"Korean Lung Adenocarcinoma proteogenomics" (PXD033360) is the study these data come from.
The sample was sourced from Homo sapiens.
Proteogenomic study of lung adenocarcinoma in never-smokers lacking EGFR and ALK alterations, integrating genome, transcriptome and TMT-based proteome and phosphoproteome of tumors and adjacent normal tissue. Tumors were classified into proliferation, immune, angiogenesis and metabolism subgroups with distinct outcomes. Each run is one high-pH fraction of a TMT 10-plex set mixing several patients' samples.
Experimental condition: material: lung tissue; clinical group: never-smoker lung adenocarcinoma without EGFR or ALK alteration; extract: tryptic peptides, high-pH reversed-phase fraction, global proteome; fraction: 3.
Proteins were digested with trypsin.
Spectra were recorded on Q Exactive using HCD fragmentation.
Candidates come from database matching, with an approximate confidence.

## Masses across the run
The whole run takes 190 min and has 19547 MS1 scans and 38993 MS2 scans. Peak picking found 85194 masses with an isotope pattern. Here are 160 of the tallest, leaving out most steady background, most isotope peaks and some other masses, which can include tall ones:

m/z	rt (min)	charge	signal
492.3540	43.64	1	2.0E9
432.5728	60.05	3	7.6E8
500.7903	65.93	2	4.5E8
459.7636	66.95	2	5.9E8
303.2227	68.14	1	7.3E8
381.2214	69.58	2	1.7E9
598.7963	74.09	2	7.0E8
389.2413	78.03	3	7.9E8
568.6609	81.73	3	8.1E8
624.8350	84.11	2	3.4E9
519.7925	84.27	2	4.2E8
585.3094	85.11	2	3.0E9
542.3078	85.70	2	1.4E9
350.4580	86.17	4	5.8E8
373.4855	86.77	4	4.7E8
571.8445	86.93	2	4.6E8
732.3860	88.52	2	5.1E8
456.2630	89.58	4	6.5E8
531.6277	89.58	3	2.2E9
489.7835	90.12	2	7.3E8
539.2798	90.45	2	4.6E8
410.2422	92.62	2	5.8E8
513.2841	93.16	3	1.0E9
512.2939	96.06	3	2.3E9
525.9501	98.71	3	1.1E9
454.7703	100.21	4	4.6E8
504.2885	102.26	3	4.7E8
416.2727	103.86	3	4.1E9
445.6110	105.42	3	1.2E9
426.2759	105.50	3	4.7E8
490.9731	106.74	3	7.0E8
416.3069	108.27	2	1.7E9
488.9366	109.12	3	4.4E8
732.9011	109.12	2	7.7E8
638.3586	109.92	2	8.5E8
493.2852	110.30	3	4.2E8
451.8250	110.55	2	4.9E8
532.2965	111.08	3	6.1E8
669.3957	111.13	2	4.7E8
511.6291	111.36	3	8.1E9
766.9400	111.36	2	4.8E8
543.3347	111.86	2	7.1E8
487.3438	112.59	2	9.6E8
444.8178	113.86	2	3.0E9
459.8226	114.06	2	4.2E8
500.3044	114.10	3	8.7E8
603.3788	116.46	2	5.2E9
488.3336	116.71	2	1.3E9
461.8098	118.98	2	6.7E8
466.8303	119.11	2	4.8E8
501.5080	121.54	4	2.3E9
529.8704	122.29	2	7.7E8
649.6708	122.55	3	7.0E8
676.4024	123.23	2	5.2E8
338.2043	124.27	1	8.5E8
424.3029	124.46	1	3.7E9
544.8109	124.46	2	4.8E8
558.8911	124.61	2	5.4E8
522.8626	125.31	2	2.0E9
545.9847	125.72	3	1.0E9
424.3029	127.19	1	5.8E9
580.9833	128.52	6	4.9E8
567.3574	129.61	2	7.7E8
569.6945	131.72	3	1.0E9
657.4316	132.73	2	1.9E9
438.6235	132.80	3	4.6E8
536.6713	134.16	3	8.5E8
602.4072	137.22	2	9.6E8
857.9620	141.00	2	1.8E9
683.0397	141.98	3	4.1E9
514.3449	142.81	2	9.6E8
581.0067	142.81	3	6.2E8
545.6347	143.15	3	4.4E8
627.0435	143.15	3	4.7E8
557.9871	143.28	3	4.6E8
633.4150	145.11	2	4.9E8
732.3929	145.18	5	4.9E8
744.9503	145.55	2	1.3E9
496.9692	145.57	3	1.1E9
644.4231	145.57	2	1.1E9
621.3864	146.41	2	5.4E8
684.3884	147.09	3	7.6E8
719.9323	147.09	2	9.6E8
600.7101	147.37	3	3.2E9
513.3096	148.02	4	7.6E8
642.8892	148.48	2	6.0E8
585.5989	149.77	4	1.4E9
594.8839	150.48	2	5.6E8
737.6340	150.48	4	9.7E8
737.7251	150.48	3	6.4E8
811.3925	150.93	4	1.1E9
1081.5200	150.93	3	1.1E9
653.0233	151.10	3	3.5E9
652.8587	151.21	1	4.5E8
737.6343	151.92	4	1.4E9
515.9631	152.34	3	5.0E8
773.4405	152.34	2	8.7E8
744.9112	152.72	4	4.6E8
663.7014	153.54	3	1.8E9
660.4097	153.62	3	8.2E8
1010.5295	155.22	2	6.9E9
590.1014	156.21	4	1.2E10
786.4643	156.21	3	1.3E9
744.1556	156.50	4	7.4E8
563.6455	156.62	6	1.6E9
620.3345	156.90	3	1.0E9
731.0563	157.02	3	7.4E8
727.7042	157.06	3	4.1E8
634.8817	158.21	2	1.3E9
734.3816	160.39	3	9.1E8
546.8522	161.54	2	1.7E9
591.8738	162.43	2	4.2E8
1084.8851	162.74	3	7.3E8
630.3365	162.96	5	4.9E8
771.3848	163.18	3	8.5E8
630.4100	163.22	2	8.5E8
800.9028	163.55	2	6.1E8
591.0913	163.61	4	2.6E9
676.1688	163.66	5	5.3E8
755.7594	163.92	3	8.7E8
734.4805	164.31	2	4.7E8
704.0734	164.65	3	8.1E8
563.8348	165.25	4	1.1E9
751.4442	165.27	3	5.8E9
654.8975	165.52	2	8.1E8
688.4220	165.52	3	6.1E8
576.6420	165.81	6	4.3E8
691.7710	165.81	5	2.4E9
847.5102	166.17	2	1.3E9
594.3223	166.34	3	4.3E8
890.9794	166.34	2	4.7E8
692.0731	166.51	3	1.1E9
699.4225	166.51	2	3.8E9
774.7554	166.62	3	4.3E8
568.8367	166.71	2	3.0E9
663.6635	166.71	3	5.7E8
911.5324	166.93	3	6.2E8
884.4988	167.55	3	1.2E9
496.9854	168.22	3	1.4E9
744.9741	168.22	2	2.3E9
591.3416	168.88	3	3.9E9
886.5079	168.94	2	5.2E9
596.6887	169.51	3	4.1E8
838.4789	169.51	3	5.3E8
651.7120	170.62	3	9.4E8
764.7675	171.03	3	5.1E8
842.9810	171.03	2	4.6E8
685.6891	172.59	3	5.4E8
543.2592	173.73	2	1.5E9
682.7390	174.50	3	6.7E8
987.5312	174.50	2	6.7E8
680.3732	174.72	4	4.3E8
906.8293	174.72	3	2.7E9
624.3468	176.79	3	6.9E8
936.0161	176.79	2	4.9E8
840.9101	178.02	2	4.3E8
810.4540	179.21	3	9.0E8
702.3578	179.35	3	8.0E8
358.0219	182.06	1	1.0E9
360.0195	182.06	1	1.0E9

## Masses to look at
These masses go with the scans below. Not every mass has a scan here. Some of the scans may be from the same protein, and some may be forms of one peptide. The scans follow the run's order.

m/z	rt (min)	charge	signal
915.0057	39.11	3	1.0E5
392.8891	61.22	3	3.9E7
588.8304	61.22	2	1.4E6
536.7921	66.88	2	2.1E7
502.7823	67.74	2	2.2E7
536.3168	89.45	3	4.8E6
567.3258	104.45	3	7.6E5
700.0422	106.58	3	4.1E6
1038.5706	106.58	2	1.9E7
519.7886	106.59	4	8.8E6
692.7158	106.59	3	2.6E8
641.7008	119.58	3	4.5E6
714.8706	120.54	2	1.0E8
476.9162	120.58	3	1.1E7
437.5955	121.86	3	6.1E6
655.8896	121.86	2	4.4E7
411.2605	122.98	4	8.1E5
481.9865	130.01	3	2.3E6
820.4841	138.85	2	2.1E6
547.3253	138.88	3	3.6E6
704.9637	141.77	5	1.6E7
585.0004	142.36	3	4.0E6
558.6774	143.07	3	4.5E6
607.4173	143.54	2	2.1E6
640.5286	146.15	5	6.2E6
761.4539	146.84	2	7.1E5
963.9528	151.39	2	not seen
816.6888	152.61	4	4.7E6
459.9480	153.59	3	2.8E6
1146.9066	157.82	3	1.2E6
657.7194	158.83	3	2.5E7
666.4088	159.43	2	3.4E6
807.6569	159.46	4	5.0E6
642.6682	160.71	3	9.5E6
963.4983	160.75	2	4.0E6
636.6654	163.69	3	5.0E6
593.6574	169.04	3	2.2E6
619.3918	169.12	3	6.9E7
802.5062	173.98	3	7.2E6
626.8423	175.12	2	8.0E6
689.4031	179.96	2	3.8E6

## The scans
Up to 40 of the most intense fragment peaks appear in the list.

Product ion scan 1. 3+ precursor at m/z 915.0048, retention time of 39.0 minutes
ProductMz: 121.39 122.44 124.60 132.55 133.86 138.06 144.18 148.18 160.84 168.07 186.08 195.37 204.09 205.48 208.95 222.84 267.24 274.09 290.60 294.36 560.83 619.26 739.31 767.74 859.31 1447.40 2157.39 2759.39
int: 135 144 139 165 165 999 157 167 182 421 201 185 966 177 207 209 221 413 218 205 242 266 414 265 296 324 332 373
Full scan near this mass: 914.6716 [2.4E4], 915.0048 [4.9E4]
Ranked matches: no reliable match

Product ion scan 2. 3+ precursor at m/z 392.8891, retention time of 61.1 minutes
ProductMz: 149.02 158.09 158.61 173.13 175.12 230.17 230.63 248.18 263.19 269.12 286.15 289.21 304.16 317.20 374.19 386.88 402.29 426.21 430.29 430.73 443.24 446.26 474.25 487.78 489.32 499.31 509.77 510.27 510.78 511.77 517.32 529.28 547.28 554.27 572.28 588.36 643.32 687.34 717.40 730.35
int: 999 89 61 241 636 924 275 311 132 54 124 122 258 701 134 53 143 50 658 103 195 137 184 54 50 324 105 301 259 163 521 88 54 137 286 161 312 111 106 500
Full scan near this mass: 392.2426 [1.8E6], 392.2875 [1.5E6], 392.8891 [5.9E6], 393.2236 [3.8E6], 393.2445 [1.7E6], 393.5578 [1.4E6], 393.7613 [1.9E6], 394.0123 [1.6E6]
Ranked matches: {"(tmt)-SLSAERER": 0.99}
From: Cytoplasmic dynein 1 heavy chain 1 (DYNC1H1, Q14204)
Annotation: 158.09: y1-NH3, 175.12: y1, 230.17: tag ion, 230.63: y3(2+), 286.15: y2-H2O, 289.21: a1, 304.16: y2, 317.20: b1, 374.19: y6(2+), 386.88: p-H2O(3+), 402.29: a2, 430.29: b2, 430.73: y7(2+), 443.24: y3-NH3, 489.32: a3, 499.31: b3-H2O, 517.32: b3, 572.28: y4-NH3, 588.36: b4, 643.32: y5-NH3, 717.40: b5, 730.35: y6-NH3

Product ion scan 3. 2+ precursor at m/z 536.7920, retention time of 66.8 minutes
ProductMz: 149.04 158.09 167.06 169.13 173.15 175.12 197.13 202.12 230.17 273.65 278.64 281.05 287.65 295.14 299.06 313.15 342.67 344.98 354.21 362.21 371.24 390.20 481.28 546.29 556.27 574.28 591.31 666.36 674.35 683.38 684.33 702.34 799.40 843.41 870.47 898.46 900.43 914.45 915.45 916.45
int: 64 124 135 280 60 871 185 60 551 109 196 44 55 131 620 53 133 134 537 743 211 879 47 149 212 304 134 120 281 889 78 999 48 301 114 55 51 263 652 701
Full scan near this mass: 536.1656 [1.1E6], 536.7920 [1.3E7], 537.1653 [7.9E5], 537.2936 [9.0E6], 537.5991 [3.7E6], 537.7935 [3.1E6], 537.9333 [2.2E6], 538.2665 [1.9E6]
Ranked matches: {"(tmt)-C(cam)PSQPVR": 0.98}
From: Procollagen C-endopeptidase enhancer 1 (PCOLCE, Q15113)
Annotation: 158.09: y1-NH3, 169.13: int(PV-CO), 175.12: y1, 197.13: int(PV), 230.17: tag ion, 295.14: int(PSQ-H2O), 313.15: int(PSQ), 354.21: y3-NH3, 362.21: a1, 371.24: y3, 390.20: b1, 546.29: a3, 556.27: b3-H2O, 574.28: b3, 666.36: y6-NH3, 674.35: a4, 683.38: y6, 684.33: b4-H2O, 702.34: b4, 799.40: b5, 870.47: a6, 898.46: b6

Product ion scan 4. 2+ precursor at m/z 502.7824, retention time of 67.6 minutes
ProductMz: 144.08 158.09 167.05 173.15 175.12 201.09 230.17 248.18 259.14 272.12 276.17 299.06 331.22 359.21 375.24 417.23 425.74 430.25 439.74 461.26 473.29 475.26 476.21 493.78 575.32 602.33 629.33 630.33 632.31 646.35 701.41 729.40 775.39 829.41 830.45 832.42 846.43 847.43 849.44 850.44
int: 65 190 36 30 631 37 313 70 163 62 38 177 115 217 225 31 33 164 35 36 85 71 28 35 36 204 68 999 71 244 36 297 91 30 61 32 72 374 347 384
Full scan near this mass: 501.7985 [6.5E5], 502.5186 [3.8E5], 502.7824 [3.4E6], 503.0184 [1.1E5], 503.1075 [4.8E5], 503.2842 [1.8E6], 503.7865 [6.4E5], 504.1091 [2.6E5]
Ranked matches: {"(tmt)-EAAEVTR": 0.95}
From: Cytoplasmic dynein 1 heavy chain 1 (DYNC1H1, Q14204)
Annotation: 158.09: y1-NH3, 175.12: y1, 201.09: int(AE), 230.17: tag ion, 259.14: y2-NH3, 272.12: int(AAE), 276.17: y2, 331.22: a1, 359.21: b1, 375.24: y3, 430.25: b2, 473.29: a3, 493.78: p-H2O(2+), 575.32: y5, 602.33: a4, 629.33: y6-NH3, 630.33: b4, 646.35: y6, 701.41: a5, 729.40: b5, 830.45: b6

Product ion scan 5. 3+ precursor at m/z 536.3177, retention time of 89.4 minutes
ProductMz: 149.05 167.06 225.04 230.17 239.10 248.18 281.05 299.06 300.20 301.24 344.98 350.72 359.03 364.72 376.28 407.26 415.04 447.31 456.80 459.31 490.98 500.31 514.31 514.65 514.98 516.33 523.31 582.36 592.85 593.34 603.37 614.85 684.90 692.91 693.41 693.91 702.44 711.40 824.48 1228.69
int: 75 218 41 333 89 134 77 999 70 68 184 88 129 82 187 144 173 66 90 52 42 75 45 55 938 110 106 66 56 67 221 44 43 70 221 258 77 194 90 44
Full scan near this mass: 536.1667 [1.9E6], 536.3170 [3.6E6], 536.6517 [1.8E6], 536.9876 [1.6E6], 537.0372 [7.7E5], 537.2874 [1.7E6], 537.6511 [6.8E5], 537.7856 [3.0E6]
Ranked matches: {"(tmt)-VNREIVSGM(ox)K(tmt)": 0.90}
From: Rho GDP-dissociation inhibitor 1 (ARHGDIA, P52565)
Annotation: 230.17: tag ion, 300.20: b3(2+), 301.24: a1, 364.72: b4(2+), 376.28: y1, 459.31: y2-CH4SO, 514.31: b7(2+), 514.98: p-CH4SO(3+), 516.33: y3-CH4SO, 523.31: y2, 582.36: b3-NH3, 603.37: y4-CH4SO, 702.44: y5-CH4SO, 711.40: b4-NH3, 824.48: b5-NH3

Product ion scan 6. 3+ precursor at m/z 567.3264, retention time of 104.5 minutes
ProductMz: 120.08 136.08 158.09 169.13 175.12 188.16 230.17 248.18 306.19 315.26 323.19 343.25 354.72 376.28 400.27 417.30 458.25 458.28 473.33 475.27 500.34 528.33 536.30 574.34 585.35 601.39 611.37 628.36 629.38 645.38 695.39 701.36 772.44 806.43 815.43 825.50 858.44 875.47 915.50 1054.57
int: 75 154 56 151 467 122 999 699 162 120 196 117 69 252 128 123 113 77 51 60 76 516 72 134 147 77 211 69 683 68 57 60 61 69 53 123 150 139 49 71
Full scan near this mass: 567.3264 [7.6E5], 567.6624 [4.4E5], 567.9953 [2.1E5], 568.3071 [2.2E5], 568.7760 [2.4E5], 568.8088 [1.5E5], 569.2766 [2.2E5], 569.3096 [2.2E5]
Ranked matches: {"(tmt)-LGQTPVTEAVSGRR": 0.99}
From: 2-(3-amino-3-carboxypropyl)histidine synthase subunit 2 (DPH2, Q9BQC3)
Annotation: 158.09: y1-NH3, 175.12: y1, 230.17: tag ion, 315.26: a1, 323.19: y6(2+), 343.25: b1, 400.27: b2, 458.25: y4-NH3, 475.27: y4, 500.34: a3, 528.33: b3, 536.30: y10(2+), 574.34: y5, 601.39: a4, 611.37: b4-H2O, 628.36: y6-NH3, 629.38: b4, 645.38: y6, 825.50: b6, 858.44: y8-NH3, 875.47: y8, 1054.57: y10-NH3

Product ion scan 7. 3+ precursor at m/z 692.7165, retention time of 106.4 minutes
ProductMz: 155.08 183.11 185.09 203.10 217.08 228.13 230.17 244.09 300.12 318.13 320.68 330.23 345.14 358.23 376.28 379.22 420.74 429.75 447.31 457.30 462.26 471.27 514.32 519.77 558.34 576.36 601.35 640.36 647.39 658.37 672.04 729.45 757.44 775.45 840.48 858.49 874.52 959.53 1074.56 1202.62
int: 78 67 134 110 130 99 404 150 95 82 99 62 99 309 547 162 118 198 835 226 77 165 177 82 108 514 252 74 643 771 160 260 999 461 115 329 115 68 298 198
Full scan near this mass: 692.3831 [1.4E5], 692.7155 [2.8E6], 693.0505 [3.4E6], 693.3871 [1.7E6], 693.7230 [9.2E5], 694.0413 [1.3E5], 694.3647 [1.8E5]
Ranked matches: {"(tmt)-QVGSGVTTDQVQAEAK(tmt)": 0.99}
From: Immunoglobulin heavy constant mu (IGHM, P01871) (or a close relative)
Annotation: 185.09: int(TT-H2O), 203.10: int(TT), 217.08: int(TD), 228.13: int(QV), 230.17: tag ion, 244.09: int(DQ), 300.12: int(TTD-H2O), 318.13: int(TTD), 330.23: a1, 345.14: int(TDQ), 358.23: b1, 376.28: y1, 379.22: y5-H2O(2+), 447.31: y2, 457.30: b2, 514.32: b3, 558.34: y3-H2O, 576.36: y3, 601.35: b4, 640.36: b5-H2O, 647.39: y4, 658.37: b5, 729.45: a6, 757.44: b6, 775.45: y5, 840.48: b7-H2O, 858.49: b7, 874.52: y6, 959.53: b8, 1074.56: b9, 1202.62: b10

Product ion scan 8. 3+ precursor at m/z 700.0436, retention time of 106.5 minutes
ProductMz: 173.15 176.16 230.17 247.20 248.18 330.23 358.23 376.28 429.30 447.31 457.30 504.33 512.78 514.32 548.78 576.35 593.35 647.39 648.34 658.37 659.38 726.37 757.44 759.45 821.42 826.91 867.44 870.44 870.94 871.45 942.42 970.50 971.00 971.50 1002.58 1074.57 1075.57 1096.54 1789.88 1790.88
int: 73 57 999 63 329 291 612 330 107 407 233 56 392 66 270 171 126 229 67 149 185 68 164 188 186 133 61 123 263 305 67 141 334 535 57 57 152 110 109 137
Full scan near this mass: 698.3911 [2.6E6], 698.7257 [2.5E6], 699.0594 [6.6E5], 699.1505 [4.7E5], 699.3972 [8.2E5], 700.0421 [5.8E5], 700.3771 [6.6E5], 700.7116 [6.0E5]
Compared with scan 7, this peptide measures about 21.98 Da heavier. Shared peaks include scan 7's b2, b3, b5, b6, y1, y2, y3 and y4. Moved by the same mass: scan 7's b9 to 1096.54.
Ranked matches: {"(tmt)-QVGSGVTTDQVQAEAK(tmt) plus a sodium ion in place of a proton (+21.982 Da), site not determined": 0.90}
From: Immunoglobulin heavy constant mu (IGHM, P01871) (or a close relative)
Annotation: 230.17: tag ion, 330.23: a1, 358.23: b1, 376.28: y1, 429.30: a2, 447.31: y2, 457.30: b2, 514.32: b3, 576.35: y3, 647.39: y4, 658.37: b5, 757.44: b6, 821.42: y14(2+), 870.94: y15(2+), 871.45: y15(2+) M+1, 1002.58: y7, 1096.54: b9

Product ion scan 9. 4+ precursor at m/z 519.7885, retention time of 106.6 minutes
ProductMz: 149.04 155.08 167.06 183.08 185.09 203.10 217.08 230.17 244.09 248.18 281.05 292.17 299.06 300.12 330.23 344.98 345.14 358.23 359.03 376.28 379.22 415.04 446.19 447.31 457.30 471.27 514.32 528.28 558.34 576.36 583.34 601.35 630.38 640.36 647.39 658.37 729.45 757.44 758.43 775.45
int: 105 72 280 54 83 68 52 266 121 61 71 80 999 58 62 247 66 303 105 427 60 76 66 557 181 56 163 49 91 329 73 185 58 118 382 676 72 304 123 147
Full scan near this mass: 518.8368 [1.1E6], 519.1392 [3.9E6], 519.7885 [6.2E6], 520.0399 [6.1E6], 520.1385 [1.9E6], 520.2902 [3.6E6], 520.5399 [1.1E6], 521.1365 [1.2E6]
The same neutral mass as scan 7, at another charge and at about the same time. Recurring here: scan 7's b4, b5, b6, y1, y2, y3, y4 and y5.
Ranked matches: {"(tmt)-QVGSGVTTDQVQAEAK(tmt)": 0.99}
From: Immunoglobulin heavy constant mu (IGHM, P01871) (or a close relative)
Annotation: 185.09: int(TT-H2O), 203.10: int(TT), 217.08: int(TD), 230.17: tag ion, 244.09: int(DQ), 330.23: a1, 345.14: int(TDQ), 358.23: b1, 376.28: y1, 379.22: y5-H2O(2+), 446.19: int(TTDQ), 447.31: y2, 457.30: b2, 514.32: b3, 558.34: y3-H2O, 576.36: y3, 583.34: b4-H2O, 601.35: b4, 630.38: a5, 640.36: b5-H2O, 647.39: y4, 658.37: b5, 729.45: a6, 757.44: b6, 775.45: y5

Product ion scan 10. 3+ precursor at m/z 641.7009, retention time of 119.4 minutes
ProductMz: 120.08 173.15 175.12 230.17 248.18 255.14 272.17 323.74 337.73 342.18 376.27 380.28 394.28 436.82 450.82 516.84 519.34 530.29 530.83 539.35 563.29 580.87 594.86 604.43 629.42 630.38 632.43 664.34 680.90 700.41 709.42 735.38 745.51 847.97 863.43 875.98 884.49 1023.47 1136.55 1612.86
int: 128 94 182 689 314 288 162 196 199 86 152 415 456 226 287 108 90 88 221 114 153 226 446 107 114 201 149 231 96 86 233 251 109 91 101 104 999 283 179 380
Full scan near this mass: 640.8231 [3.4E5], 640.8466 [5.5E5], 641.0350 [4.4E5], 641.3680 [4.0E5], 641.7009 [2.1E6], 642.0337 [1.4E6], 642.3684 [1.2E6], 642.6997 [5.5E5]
Ranked matches: {"(tmt)-SK(tmt)LIC(cam)QATGFSPR": 0.99}
From: Immunoglobulin heavy constant mu (IGHM, P01871) (or a close relative)
Annotation: 120.08: imm(F), 175.12: y1, 230.17: tag ion, 255.14: y2-NH3, 272.17: y2, 337.73: b2(2+), 342.18: y3-NH3, 394.28: b3(2+), 450.82: b4(2+), 530.83: b5(2+), 563.29: y5, 594.86: b6(2+), 630.38: b7(2+), 664.34: y6, 680.90: b8(2+), 700.41: b9-H2O(2+), 709.42: b9(2+), 735.38: y7, 863.43: y8, 1023.47: y9, 1136.55: y10

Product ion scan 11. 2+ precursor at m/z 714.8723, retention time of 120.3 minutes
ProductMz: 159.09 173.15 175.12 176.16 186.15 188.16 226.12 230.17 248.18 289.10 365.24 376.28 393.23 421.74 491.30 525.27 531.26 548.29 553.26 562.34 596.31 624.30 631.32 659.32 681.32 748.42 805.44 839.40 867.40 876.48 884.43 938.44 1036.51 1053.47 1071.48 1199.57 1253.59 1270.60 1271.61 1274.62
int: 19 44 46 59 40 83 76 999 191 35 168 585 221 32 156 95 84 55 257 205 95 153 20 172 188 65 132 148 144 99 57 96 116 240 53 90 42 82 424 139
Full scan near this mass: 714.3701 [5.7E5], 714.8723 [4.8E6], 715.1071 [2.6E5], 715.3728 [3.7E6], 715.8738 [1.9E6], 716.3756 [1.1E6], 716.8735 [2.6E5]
Ranked matches: {"(tmt)-YC(cam)AGWADK(tmt)": 0.99}
From: Aldehyde dehydrogenase 1A1 (ALDH1A1, P00352)
Annotation: 159.09: imm(W), 230.17: tag ion, 289.10: int(C(cam)AG), 365.24: a1, 376.28: y1, 393.23: b1, 491.30: y2, 525.27: a2, 553.26: b2, 562.34: y3, 596.31: a3, 624.30: b3, 681.32: b4, 748.42: y4, 805.44: y5, 839.40: a5, 867.40: b5, 876.48: y6, 938.44: b6, 1036.51: y7, 1053.47: b7

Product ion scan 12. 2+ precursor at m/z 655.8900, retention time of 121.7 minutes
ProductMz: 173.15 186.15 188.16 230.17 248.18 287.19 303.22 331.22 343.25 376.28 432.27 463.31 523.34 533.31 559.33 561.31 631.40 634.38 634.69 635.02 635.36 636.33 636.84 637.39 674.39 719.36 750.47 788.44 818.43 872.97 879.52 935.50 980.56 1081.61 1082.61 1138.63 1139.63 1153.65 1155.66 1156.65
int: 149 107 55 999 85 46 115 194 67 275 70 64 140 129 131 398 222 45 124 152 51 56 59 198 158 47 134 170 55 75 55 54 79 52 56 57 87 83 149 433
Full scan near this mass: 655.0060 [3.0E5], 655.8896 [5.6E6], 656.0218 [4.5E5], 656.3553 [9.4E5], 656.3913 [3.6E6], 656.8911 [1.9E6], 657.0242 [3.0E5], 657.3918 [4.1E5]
Ranked matches: {"(tmt)-TTEINFK(tmt)": 0.99}
From: Cellular retinoic acid-binding protein 2 (CRABP2, P29373) (or a close relative)
Annotation: 230.17: tag ion, 303.22: a1, 331.22: b1, 376.28: y1, 432.27: b2, 523.34: y2, 533.31: a3, 561.31: b3, 637.39: y3, 674.39: b4, 750.47: y4, 788.44: b5, 879.52: y5, 935.50: b6, 980.56: y6

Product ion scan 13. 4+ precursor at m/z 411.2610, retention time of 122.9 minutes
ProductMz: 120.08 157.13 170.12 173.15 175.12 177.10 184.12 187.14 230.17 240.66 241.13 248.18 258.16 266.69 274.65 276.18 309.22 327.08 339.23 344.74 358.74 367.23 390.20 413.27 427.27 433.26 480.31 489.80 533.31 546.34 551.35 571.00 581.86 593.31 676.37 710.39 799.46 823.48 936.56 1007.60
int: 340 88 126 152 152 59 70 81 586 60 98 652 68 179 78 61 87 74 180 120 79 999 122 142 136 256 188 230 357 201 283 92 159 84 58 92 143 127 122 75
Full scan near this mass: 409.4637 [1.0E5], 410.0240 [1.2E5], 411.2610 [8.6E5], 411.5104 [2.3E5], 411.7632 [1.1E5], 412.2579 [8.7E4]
Ranked matches: {"(tmt)-HIALLGFEK(tmt)R": 0.99}
From: Putative neutrophil cytosol factor 1B (NCF1B, A6NI72) (or a close relative)
Annotation: 120.08: imm(F), 175.12: y1, 184.12: b1(2+), 230.17: tag ion, 240.66: b2(2+), 266.69: y2(2+), 276.18: b3(2+), 339.23: a1, 367.23: b1, 433.26: y5(2+), 480.31: b2, 489.80: y6(2+), 546.34: y7(2+), 551.35: b3, 581.86: y8(2+)

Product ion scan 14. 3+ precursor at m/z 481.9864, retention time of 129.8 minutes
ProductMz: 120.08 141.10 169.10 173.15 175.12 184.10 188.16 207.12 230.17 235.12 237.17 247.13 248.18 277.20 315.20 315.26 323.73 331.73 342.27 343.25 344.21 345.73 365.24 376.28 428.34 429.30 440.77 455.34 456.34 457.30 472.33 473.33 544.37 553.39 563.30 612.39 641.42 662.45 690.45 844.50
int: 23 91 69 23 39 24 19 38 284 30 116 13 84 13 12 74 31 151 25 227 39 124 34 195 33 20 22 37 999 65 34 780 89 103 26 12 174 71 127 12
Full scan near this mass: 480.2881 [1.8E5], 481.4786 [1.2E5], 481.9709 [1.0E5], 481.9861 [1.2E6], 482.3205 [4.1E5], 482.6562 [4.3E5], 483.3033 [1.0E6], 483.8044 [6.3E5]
Ranked matches: {"(tmt)-IIPHLPAPK(tmt)": 0.99}
From: Putative neutrophil cytosol factor 1B (NCF1B, A6NI72) (or a close relative)
Annotation: 141.10: int(PA-CO), 169.10: int(PA), 207.12: int(PH-CO), 230.17: tag ion, 235.12: int(PH), 237.17: y2(2+), 315.26: a1, 343.25: b1, 345.73: b4(2+), 376.28: y1, 428.34: a2, 456.34: b2, 473.33: y2, 544.37: y3, 553.39: b3, 641.42: y4, 662.45: a4, 690.45: b4

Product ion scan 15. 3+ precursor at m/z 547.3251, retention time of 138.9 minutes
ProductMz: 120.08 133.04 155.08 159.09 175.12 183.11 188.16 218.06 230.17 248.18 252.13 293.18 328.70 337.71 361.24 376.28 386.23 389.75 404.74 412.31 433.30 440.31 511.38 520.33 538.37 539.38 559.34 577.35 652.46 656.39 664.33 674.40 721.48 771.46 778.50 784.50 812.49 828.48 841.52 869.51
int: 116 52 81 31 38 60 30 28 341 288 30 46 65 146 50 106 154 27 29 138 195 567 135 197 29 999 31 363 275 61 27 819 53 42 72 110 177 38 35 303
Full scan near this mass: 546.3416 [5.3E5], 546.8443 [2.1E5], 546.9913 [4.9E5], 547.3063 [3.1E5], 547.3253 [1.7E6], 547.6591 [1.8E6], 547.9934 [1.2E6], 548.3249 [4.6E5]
Ranked matches: {"(tmt)-PLVLC(cam)GPPGSGK(tmt)": 0.99}
From: Cytoplasmic dynein 1 heavy chain 1 (DYNC1H1, Q14204)
Annotation: 133.04: imm(C(cam)), 155.08: int(GP), 218.06: int(C(cam)G), 230.17: tag ion, 252.13: int(GPP), 328.70: y5-H2O(2+), 337.71: y5(2+), 376.28: y1, 386.23: y6(2+), 412.31: a2, 433.30: y2, 440.31: b2, 511.38: a3, 520.33: y3, 539.38: b3, 559.34: y4-H2O, 577.35: y4, 652.46: b4, 656.39: y5-H2O, 674.40: y5, 771.46: y6, 784.50: a5, 812.49: b5, 828.48: y7, 841.52: a6, 869.51: b6

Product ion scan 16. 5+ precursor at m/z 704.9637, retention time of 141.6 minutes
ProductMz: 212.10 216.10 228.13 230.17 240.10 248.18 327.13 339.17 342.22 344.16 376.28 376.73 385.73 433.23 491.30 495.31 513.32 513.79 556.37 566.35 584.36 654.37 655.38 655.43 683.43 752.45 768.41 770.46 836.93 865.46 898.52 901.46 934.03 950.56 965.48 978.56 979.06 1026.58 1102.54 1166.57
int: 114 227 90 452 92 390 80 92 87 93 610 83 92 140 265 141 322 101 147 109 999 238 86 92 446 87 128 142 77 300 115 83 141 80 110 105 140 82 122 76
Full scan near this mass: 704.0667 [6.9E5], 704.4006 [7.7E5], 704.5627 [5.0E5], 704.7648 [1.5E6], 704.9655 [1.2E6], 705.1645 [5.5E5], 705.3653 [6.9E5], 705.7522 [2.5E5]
Ranked matches: {"(tmt)-M(ox)LSAVSQQVQC(cam)IQEALREHSNPNYDK(tmt) selected as M+1": 0.85, "another sequence or form": 0.15}
From: Cytoplasmic dynein 1 heavy chain 1 (DYNC1H1, Q14204)
Annotation: 230.17: tag ion, 344.16: int(SQQ), 376.28: y1, 433.23: y5(2+), 491.30: y2, 513.32: b3-CH4SO, 584.36: b4-CH4SO, 654.37: y3, 683.43: b5-CH4SO, 768.41: y4, 770.46: b6-CH4SO, 836.93: y12(2+), 865.46: y5, 898.52: b7-CH4SO, 901.46: y13(2+), 965.48: y14(2+), 1026.58: b8-CH4SO

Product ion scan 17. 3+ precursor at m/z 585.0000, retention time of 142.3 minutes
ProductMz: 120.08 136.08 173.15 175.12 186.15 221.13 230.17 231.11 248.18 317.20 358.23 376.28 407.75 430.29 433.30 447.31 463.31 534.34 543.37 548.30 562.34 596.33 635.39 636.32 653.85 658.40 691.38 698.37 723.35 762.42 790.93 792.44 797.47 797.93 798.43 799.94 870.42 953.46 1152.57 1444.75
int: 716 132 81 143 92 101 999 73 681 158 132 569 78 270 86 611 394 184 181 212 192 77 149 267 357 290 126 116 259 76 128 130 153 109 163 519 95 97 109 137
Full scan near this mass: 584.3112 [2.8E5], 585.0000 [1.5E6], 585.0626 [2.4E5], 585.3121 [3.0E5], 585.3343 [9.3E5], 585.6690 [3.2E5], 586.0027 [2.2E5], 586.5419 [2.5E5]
Ranked matches: {"(tmt)-SLLDRFTEDAK(tmt)": 0.99}
From: Alpha-1-antichymotrypsin (SERPINA3, P01011)
Annotation: 120.08: imm(F), 230.17: tag ion, 317.20: b1, 376.28: y1, 407.75: b5(2+), 430.29: b2, 447.31: y2, 543.37: b3, 548.30: y7(2+), 562.34: y3, 596.33: b8(2+), 653.85: b9(2+), 658.40: b4, 691.38: y4, 792.44: y5, 797.47: b5-NH3

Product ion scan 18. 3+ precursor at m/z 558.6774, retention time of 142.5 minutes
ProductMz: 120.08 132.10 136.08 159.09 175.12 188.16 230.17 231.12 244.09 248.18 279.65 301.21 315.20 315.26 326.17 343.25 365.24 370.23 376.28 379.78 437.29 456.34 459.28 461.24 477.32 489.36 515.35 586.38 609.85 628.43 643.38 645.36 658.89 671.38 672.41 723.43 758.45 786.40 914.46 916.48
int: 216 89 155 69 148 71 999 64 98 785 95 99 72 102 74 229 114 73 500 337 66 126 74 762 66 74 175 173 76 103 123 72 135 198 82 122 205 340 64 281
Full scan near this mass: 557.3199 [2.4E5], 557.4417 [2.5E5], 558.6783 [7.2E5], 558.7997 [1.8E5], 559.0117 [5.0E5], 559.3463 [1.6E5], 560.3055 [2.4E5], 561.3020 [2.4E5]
Ranked matches: {"(tmt)-LISEEDLLRK(tmt)": 0.99}
From: Myc proto-oncogene protein (MYC, P01106)
Annotation: 230.17: tag ion, 315.26: a1, 343.25: b1, 376.28: y1, 379.78: y4(2+), 437.29: y5(2+), 456.34: b2, 515.35: y2-NH3, 609.85: y8(2+), 628.43: y3-NH3, 672.41: b4, 916.48: b6

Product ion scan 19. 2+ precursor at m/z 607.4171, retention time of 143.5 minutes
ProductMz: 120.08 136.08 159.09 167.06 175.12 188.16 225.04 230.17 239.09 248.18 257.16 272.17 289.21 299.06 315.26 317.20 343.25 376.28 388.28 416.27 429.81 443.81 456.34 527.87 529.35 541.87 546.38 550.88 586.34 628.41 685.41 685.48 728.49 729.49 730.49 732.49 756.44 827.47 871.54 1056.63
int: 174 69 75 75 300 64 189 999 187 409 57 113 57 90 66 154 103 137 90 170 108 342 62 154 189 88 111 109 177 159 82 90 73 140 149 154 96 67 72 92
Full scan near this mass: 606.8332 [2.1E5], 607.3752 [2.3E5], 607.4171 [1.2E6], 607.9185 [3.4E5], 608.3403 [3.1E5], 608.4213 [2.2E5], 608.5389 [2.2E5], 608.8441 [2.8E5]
Ranked matches: {"(tmt)-SVLK(tmt)PVL": 0.95}
From: F-box only protein 30 (FBXO30, Q8TB52)
Annotation: 230.17: tag ion, 289.21: a1, 317.20: b1, 388.28: a2, 416.27: b2, 443.81: b4(2+), 529.35: b3, 541.87: b6(2+), 685.48: y4
Probable second peptide in the scan: (tmt)-AAVDVAALVR/2 at m/z 607.38, with 175.12: y1, 586.34: b4, 628.41: y6, 685.41: b5, 756.44: b6

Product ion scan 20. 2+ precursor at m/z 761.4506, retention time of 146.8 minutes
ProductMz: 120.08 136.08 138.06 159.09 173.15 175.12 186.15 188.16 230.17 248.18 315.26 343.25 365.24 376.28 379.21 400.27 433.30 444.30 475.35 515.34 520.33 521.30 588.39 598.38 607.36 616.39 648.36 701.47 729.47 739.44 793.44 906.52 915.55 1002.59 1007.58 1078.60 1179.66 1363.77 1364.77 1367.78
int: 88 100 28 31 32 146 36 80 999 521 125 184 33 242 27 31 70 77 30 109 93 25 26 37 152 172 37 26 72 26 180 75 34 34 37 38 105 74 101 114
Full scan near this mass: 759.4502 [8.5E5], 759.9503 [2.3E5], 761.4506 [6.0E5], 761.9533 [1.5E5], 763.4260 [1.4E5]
Ranked matches: {"(tmt)-ITATIWSSGK(tmt)": 0.90}
From: TATA box-binding protein-like 1 (TBPL1, P62380)
Annotation: 159.09: imm(W), 230.17: tag ion, 315.26: a1, 343.25: b1, 376.28: y1, 433.30: y2, 444.30: b2, 515.34: b3, 520.33: y3, 588.39: a4, 598.38: b4-H2O, 607.36: y4, 616.39: b4, 701.47: a5, 729.47: b5, 793.44: y5, 906.52: y6, 915.55: b6, 1002.59: b7, 1007.58: y7, 1078.60: y8, 1179.66: y9

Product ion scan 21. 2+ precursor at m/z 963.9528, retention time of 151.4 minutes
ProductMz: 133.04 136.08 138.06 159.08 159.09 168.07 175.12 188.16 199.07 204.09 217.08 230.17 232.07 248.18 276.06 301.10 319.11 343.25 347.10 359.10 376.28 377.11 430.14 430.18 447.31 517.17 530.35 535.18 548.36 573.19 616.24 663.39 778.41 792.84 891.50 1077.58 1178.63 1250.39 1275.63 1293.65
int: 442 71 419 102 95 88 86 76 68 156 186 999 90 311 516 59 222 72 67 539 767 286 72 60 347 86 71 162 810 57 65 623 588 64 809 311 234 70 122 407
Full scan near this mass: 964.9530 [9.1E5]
Ranked matches: {"SAC(cam)DTVDTWLDDTAK(tmt)": 0.99}
From: Cytoplasmic dynein 1 heavy chain 1 (DYNC1H1, Q14204)
Annotation: 133.04: imm(C(cam)), 159.08: b2, 159.09: imm(W), 199.07: int(DT-H2O), 217.08: int(DT), 230.17: tag ion, 232.07: int(AC(cam)), 276.06: int(C(cam)D), 301.10: b3-H2O, 319.11: b3, 347.10: int(AC(cam)D), 359.10: int(C(cam)DT-H2O), 376.28: y1, 377.11: int(C(cam)DT), 447.31: y2, 517.17: b5-H2O, 530.35: y3-H2O, 535.18: b5, 548.36: y3, 616.24: b6-H2O, 663.39: y4, 778.41: y5, 891.50: y6, 1077.58: y7, 1178.63: y8, 1293.65: y9

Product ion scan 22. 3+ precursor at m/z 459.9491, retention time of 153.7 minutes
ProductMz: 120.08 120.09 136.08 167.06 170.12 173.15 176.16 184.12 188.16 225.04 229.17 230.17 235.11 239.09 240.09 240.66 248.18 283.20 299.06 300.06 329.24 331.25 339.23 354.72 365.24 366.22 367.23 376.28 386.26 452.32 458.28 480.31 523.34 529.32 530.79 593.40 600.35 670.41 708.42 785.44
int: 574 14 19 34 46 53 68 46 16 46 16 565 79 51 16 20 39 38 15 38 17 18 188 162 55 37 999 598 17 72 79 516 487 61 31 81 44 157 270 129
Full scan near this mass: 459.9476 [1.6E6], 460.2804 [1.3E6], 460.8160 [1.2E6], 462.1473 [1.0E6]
Ranked matches: {"(tmt)-HLLDFFK(tmt)": 0.99}
From: Putative neutrophil cytosol factor 1B (NCF1B, A6NI72) (or a close relative)
Annotation: 120.08: imm(F), 184.12: b1(2+), 230.17: tag ion, 240.66: b2(2+), 339.23: a1, 354.72: b4(2+), 367.23: b1, 376.28: y1, 452.32: a2, 480.31: b2, 523.34: y2, 593.40: b3, 670.41: y3, 708.42: b4, 785.44: y4

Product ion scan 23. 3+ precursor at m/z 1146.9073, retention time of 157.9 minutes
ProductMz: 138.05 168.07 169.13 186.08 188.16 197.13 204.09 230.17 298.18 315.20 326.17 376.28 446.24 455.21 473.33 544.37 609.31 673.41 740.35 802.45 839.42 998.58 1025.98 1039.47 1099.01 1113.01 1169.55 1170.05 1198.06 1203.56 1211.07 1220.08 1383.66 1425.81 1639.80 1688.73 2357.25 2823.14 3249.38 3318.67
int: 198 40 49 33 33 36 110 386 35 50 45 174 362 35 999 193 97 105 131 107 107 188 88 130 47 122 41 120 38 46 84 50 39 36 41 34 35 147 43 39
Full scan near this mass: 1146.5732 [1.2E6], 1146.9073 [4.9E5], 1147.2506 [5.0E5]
Ranked matches: {"(tmt)-TDYMVGSYGPRAEEYEFLTPVEEAPK(tmt) selected as M+2": 0.99}
From: Rho GDP-dissociation inhibitor 1 (ARHGDIA, P52565)
Annotation: 169.13: int(PV-CO), 197.13: int(PV), 230.17: tag ion, 298.18: int(TPV), 326.17: int(PVE), 376.28: y1, 446.24: b2, 455.21: int(PVEE), 473.33: y2, 544.37: y3, 609.31: b3, 673.41: y4, 740.35: b4, 802.45: y5, 839.42: b5, 998.58: y7, 1039.47: b16(2+), 1113.01: b17(2+), 1169.55: b18(2+), 1170.05: b18(2+) M+1, 1203.56: b9, 1211.07: b19-H2O(2+), 1220.08: b19(2+)

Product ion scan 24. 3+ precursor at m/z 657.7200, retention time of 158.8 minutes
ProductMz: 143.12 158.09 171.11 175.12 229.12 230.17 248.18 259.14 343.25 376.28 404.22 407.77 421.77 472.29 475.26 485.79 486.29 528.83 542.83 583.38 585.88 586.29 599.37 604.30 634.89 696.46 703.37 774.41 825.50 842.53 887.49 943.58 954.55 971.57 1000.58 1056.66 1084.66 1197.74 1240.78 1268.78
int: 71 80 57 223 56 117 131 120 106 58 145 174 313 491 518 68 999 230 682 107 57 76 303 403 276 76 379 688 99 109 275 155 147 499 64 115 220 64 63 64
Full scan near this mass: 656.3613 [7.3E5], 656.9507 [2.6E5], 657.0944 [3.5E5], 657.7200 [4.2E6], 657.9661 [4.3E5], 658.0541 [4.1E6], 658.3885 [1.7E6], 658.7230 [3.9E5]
Ranked matches: {"(tmt)-RLTLEELLAVEAGATR": 0.99}
From: U8 snoRNA-decapping enzyme (NUDT16, Q96DE0)
Annotation: 143.12: int(AV-CO), 158.09: y1-NH3, 171.11: int(AV), 175.12: y1, 229.12: int(VE), 230.17: tag ion, 259.14: y2-NH3, 404.22: y4, 421.77: b5(2+), 475.26: y5, 486.29: b6(2+), 542.83: b7(2+), 583.38: b3-NH3, 586.29: y6-H2O, 599.37: b8(2+), 604.30: y6, 634.89: b9(2+), 696.46: b4-NH3, 703.37: y7, 774.41: y8, 825.50: b5-NH3, 842.53: b5, 887.49: y9, 943.58: a6, 954.55: b6-NH3, 971.57: b6, 1000.58: y10, 1056.66: a7, 1084.66: b7, 1197.74: b8, 1240.78: a9, 1268.78: b9

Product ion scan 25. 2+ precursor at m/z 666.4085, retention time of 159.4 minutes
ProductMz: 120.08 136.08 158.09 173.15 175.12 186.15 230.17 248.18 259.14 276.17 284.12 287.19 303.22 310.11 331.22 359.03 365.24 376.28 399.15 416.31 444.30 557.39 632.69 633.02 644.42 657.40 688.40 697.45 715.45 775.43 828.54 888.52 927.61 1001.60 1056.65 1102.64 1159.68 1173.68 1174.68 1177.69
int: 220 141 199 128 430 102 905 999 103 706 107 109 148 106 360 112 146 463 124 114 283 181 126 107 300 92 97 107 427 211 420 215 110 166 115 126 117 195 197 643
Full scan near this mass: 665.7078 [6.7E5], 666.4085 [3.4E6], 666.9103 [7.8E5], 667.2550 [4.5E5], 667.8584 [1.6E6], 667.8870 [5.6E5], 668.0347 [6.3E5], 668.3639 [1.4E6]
Ranked matches: {"(tmt)-TLLSALVETR": 0.99}
From: Alpha-1-antichymotrypsin (SERPINA3, P01011)
Annotation: 158.09: y1-NH3, 175.12: y1, 230.17: tag ion, 259.14: y2-NH3, 276.17: y2, 303.22: a1, 331.22: b1, 416.31: a2, 444.30: b2, 557.39: b3, 644.42: b4, 657.40: p-H2O(2+), 688.40: y6, 697.45: b5-H2O, 715.45: b5, 775.43: y7, 828.54: b6, 888.52: y8, 927.61: b7, 1001.60: y9, 1056.65: b8

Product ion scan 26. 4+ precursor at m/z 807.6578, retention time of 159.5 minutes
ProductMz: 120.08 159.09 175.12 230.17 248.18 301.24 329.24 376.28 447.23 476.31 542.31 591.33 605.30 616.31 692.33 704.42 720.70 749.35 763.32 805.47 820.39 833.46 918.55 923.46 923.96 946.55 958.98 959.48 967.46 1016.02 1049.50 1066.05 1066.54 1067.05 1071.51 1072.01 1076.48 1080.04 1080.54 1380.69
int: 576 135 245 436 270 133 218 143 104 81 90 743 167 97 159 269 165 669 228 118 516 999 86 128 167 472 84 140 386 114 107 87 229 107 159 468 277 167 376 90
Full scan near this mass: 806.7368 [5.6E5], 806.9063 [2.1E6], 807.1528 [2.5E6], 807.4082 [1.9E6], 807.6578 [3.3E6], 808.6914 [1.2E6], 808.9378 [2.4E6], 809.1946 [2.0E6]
Ranked matches: {"(tmt)-VFDLELHPAC(cam)RYDALEVFAGSGTSGQR selected as M+3": 0.99}
From: Procollagen C-endopeptidase enhancer 1 (PCOLCE, Q15113)
Annotation: 120.08: imm(F), 175.12: y1, 230.17: tag ion, 301.24: a1, 329.24: b1, 447.23: y4, 476.31: b2, 542.31: b7(2+), 591.33: b3, 605.30: y6, 692.33: y7, 704.42: b4, 749.35: y8, 763.32: int(PAC(cam)RYD), 805.47: a5, 820.39: y9, 833.46: b5, 918.55: a6, 923.46: b13(2+), 923.96: b13(2+) M+1, 946.55: b6, 958.98: b14(2+), 959.48: b14(2+) M+1, 967.46: y10, 1049.50: y11-NH3, 1066.54: y11, 1071.51: y20(2+), 1072.01: y20(2+) M+1, 1080.04: b16(2+), 1080.54: b16(2+) M+1, 1380.69: b23-H2O(2+)

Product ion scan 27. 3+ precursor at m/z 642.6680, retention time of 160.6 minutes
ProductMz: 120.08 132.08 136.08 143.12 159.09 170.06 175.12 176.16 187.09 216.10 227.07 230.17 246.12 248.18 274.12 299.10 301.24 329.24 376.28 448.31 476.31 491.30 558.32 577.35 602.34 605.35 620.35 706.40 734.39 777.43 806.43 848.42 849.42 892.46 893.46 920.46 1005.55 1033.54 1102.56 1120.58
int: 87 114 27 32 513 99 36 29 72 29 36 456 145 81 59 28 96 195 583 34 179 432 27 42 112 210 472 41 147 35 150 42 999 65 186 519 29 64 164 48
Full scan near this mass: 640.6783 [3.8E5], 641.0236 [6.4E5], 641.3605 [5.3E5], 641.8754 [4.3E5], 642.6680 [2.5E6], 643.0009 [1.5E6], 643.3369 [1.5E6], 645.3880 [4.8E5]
Ranked matches: {"(tmt)-VFEEDALSWEDK(tmt)": 0.99}
From: Cytoplasmic dynein 1 heavy chain 1 (DYNC1H1, Q14204)
Annotation: 120.08: imm(F), 159.09: imm(W), 230.17: tag ion, 246.12: int(SW-CO), 274.12: int(SW), 301.24: a1, 329.24: b1, 376.28: y1, 448.31: a2, 476.31: b2, 491.30: y2, 577.35: a3, 602.34: y3-H2O, 605.35: b3, 620.35: y3, 706.40: a4, 734.39: b4, 806.43: y4, 849.42: b5, 892.46: a6, 893.46: y5, 920.46: b6, 1005.55: a7, 1033.54: b7, 1102.56: b8-H2O, 1120.58: b8

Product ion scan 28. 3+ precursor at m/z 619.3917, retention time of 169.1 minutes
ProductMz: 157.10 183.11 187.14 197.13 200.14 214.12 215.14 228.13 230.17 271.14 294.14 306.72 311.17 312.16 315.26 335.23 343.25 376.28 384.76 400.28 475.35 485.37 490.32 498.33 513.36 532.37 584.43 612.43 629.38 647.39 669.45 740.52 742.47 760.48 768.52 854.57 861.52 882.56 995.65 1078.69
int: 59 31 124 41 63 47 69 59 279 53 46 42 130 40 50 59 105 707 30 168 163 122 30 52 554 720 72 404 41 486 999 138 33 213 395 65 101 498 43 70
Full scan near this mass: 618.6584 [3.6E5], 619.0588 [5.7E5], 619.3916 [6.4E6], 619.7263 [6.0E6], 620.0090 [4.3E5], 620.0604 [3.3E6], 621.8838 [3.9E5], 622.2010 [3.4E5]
Ranked matches: {"(tmt)-LGLVGVNLTLDGVK(tmt)": 0.99}
From: ATP-citrate synthase (ACLY, P53396)
Annotation: 157.10: int(VG), 187.14: int(LT-CO), 197.13: int(LT-H2O), 200.14: int(NL-CO), 214.12: int(VN), 215.14: int(LT), 228.13: int(NL), 230.17: tag ion, 271.14: int(GVN), 315.26: a1, 343.25: b1, 376.28: y1, 400.28: b2, 475.35: y2, 485.37: a3, 513.36: b3, 532.37: y3, 584.43: a4, 612.43: b4, 629.38: y4-H2O, 647.39: y4, 669.45: b5, 740.52: a6, 742.47: y5-H2O, 760.48: y5, 768.52: b6, 854.57: a7, 861.52: y6, 882.56: b7, 995.65: b8, 1078.69: b9-H2O

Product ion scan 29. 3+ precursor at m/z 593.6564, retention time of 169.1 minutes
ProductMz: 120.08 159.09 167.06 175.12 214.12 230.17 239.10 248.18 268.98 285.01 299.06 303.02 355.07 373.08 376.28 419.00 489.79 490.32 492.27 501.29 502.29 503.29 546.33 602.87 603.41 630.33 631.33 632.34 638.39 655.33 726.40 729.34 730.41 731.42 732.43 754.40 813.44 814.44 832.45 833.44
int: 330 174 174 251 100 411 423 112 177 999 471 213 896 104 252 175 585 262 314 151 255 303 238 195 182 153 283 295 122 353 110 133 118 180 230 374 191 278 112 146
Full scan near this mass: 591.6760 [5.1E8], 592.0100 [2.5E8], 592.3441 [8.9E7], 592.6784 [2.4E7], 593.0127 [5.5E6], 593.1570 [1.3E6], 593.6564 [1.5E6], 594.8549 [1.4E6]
Ranked matches: {"(tmt)-FDYVM(ox)QFLNK(tmt)": 0.99}
From: Glutaminase kidney isoform, mitochondrial (GLS, O94925)
Annotation: 120.08: imm(F), 230.17: tag ion, 376.28: y1, 490.32: y2, 492.27: b2, 603.41: y3, 655.33: b3, 726.40: a4, 754.40: b4

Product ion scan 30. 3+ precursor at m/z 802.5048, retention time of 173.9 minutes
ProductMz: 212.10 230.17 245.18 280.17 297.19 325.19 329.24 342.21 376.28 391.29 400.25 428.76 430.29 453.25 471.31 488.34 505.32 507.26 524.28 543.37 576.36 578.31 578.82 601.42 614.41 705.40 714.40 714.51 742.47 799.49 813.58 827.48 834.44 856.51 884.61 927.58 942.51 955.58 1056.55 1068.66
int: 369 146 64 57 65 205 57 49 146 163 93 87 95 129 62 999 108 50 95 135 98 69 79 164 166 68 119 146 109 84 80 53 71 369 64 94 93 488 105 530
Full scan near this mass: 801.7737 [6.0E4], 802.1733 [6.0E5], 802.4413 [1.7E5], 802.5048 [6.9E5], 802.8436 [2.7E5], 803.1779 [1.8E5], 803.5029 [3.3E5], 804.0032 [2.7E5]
Ranked matches: unidentified

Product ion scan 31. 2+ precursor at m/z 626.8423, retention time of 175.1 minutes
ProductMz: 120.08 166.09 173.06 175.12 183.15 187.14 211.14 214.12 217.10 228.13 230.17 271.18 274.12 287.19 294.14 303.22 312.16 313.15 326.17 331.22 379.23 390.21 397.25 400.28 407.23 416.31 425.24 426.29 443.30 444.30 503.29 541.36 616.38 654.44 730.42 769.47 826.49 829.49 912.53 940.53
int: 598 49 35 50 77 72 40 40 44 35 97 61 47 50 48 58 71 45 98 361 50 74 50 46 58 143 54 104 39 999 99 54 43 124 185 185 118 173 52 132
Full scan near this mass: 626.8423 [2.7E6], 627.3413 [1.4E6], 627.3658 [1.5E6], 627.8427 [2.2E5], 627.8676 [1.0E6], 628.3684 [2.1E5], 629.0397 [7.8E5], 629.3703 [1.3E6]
Ranked matches: {"(tmt)-TIPIDGNFF": 0.99}
From: Aldehyde dehydrogenase 1A1 (ALDH1A1, P00352)
Annotation: 120.08: imm(F), 166.09: y1, 173.06: int(DG), 183.15: int(IP-CO), 211.14: int(IP), 230.17: tag ion, 303.22: a1, 313.15: y2, 326.17: int(PID), 331.22: b1, 416.31: a2, 426.29: b2-H2O, 444.30: b2, 541.36: b3, 654.44: b4, 769.47: b5, 826.49: b6, 912.53: a7, 940.53: b7

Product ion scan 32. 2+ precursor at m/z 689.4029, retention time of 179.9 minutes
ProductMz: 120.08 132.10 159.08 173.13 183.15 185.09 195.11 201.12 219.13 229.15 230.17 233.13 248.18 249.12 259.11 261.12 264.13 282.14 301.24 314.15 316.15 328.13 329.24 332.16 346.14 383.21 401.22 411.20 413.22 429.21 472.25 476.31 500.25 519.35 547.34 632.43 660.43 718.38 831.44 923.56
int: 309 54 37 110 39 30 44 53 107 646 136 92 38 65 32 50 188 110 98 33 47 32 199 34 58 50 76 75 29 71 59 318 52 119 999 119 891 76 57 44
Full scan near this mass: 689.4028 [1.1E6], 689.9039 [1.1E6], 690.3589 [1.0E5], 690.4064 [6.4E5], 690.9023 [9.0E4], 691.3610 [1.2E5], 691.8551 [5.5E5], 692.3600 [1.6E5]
Ranked matches: {"(tmt)-VFAIPPSFASI": 0.99}
From: Immunoglobulin heavy constant mu (IGHM, P01871) (or a close relative)
Annotation: 120.08: imm(F), 132.10: y1, 159.08: int(AS), 185.09: int(PS), 195.11: int(PP), 201.12: y2-H2O, 219.13: y2, 230.17: tag ion, 264.13: int(PPS-H2O), 282.14: int(PPS), 301.24: a1, 314.15: int(PSF-H2O), 329.24: b1, 332.16: int(PSF), 429.21: int(PPSF), 476.31: b2, 500.25: int(PPSFA), 519.35: a3, 547.34: b3, 632.43: a4, 660.43: b4, 718.38: y7, 923.56: b7-H2O

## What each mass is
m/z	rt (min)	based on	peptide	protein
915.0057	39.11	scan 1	unlabelled	-
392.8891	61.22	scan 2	(tmt)-SLSAERER	DYNC1H1
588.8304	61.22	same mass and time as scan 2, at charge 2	(tmt)-SLSAERER	DYNC1H1
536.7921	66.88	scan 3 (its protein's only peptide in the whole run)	(tmt)-C(cam)PSQPVR	PCOLCE (rests on one peptide)
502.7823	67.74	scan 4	(tmt)-EAAEVTR	DYNC1H1
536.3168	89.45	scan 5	(tmt)-VNREIVSGM(ox)K(tmt)	ARHGDIA
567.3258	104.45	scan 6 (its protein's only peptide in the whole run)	(tmt)-LGQTPVTEAVSGRR	DPH2 (rests on one peptide)
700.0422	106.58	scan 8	(tmt)-QVGSGVTTDQVQAEAK(tmt) with a sodium ion in place of a proton (+21.982 Da); the site is not settled	IGHM (or a close relative)
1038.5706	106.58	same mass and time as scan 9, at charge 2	(tmt)-QVGSGVTTDQVQAEAK(tmt)	IGHM (or a close relative)
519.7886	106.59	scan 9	(tmt)-QVGSGVTTDQVQAEAK(tmt)	IGHM (or a close relative)
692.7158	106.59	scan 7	(tmt)-QVGSGVTTDQVQAEAK(tmt)	IGHM (or a close relative)
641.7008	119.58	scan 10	(tmt)-SK(tmt)LIC(cam)QATGFSPR	IGHM (or a close relative)
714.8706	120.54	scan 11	(tmt)-YC(cam)AGWADK(tmt)	ALDH1A1
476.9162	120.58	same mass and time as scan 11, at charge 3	(tmt)-YC(cam)AGWADK(tmt)	ALDH1A1
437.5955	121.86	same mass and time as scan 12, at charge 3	(tmt)-TTEINFK(tmt)	CRABP2 (or a close relative)
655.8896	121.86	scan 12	(tmt)-TTEINFK(tmt)	CRABP2 (or a close relative)
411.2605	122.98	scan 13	(tmt)-HIALLGFEK(tmt)R	NCF1B (or a close relative)
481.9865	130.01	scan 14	(tmt)-IIPHLPAPK(tmt)	NCF1B (or a close relative)
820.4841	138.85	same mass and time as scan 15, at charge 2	(tmt)-PLVLC(cam)GPPGSGK(tmt)	DYNC1H1
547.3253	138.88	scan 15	(tmt)-PLVLC(cam)GPPGSGK(tmt)	DYNC1H1
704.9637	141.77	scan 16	(tmt)-M(ox)LSAVSQQVQC(cam)IQEALREHSNPNYDK(tmt) selected as M+1	DYNC1H1
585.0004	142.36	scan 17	(tmt)-SLLDRFTEDAK(tmt)	SERPINA3
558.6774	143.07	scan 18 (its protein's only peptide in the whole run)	(tmt)-LISEEDLLRK(tmt)	MYC (rests on one peptide)
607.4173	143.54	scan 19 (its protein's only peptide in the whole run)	(tmt)-SVLK(tmt)PVL	FBXO30 (rests on one peptide)
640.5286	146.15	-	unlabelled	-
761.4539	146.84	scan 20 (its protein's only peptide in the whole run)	(tmt)-ITATIWSSGK(tmt)	TBPL1 (rests on one peptide)
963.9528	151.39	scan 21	SAC(cam)DTVDTWLDDTAK(tmt)	DYNC1H1
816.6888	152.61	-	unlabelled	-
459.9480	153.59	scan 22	(tmt)-HLLDFFK(tmt)	NCF1B (or a close relative)
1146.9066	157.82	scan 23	(tmt)-TDYMVGSYGPRAEEYEFLTPVEEAPK(tmt) selected as M+2	ARHGDIA
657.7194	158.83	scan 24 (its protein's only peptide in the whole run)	(tmt)-RLTLEELLAVEAGATR	NUDT16 (rests on one peptide)
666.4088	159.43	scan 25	(tmt)-TLLSALVETR	SERPINA3
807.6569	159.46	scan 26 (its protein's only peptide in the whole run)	(tmt)-VFDLELHPAC(cam)RYDALEVFAGSGTSGQR selected as M+3	PCOLCE (rests on one peptide)
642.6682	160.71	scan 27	(tmt)-VFEEDALSWEDK(tmt)	DYNC1H1
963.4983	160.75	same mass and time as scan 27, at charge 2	(tmt)-VFEEDALSWEDK(tmt)	DYNC1H1
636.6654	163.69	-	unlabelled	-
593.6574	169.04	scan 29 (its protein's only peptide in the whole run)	(tmt)-FDYVM(ox)QFLNK(tmt)	GLS (rests on one peptide)
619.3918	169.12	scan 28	(tmt)-LGLVGVNLTLDGVK(tmt)	ACLY
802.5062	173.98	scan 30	unlabelled	-
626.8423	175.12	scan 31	(tmt)-TIPIDGNFF	ALDH1A1
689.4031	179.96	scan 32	(tmt)-VFAIPPSFASI	IGHM (or a close relative)

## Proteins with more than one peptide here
- Scans 2, 4, 15, 16, 21 and 27: 6 peptides of Cytoplasmic dynein 1 heavy chain 1 (DYNC1H1, Q14204). These scans cover residues 1515-1526, 1967-1992, 2590-2601, 3481-3488, 3776-3782 and 4214-4228 of its 4646 residues.
- Scans 3 and 26: 2 peptides of Procollagen C-endopeptidase enhancer 1 (PCOLCE, Q15113). These scans cover residues 81-107 and 437-443 of its 449 residues.
- Scans 5 and 23: 2 peptides of Rho GDP-dissociation inhibitor 1 (ARHGDIA, P52565). These scans cover residues 118-127 and 142-167 of its 204 residues.
- Scans 7, 8, 9, 10 and 32: 3 peptides of Immunoglobulin heavy constant mu (IGHM, P01871). These scans cover residues 130-142, 154-169 and 224-234 of its 474 residues. Each could also come from a close relative.
- Scans 11 and 31: 2 peptides of Aldehyde dehydrogenase 1A1 (ALDH1A1, P00352). These scans cover residues 132-139 and 144-152 of its 501 residues.
- Scans 13, 14 and 22: 3 peptides of Putative neutrophil cytosol factor 1B (NCF1B, A6NI72). These scans cover residues 8-17, 72-80 and 114-120 of its 391 residues. Each could also come from a close relative.
- Scans 17 and 25: 2 peptides of Alpha-1-antichymotrypsin (SERPINA3, P01011). These scans cover residues 148-158 and 381-390 of its 423 residues.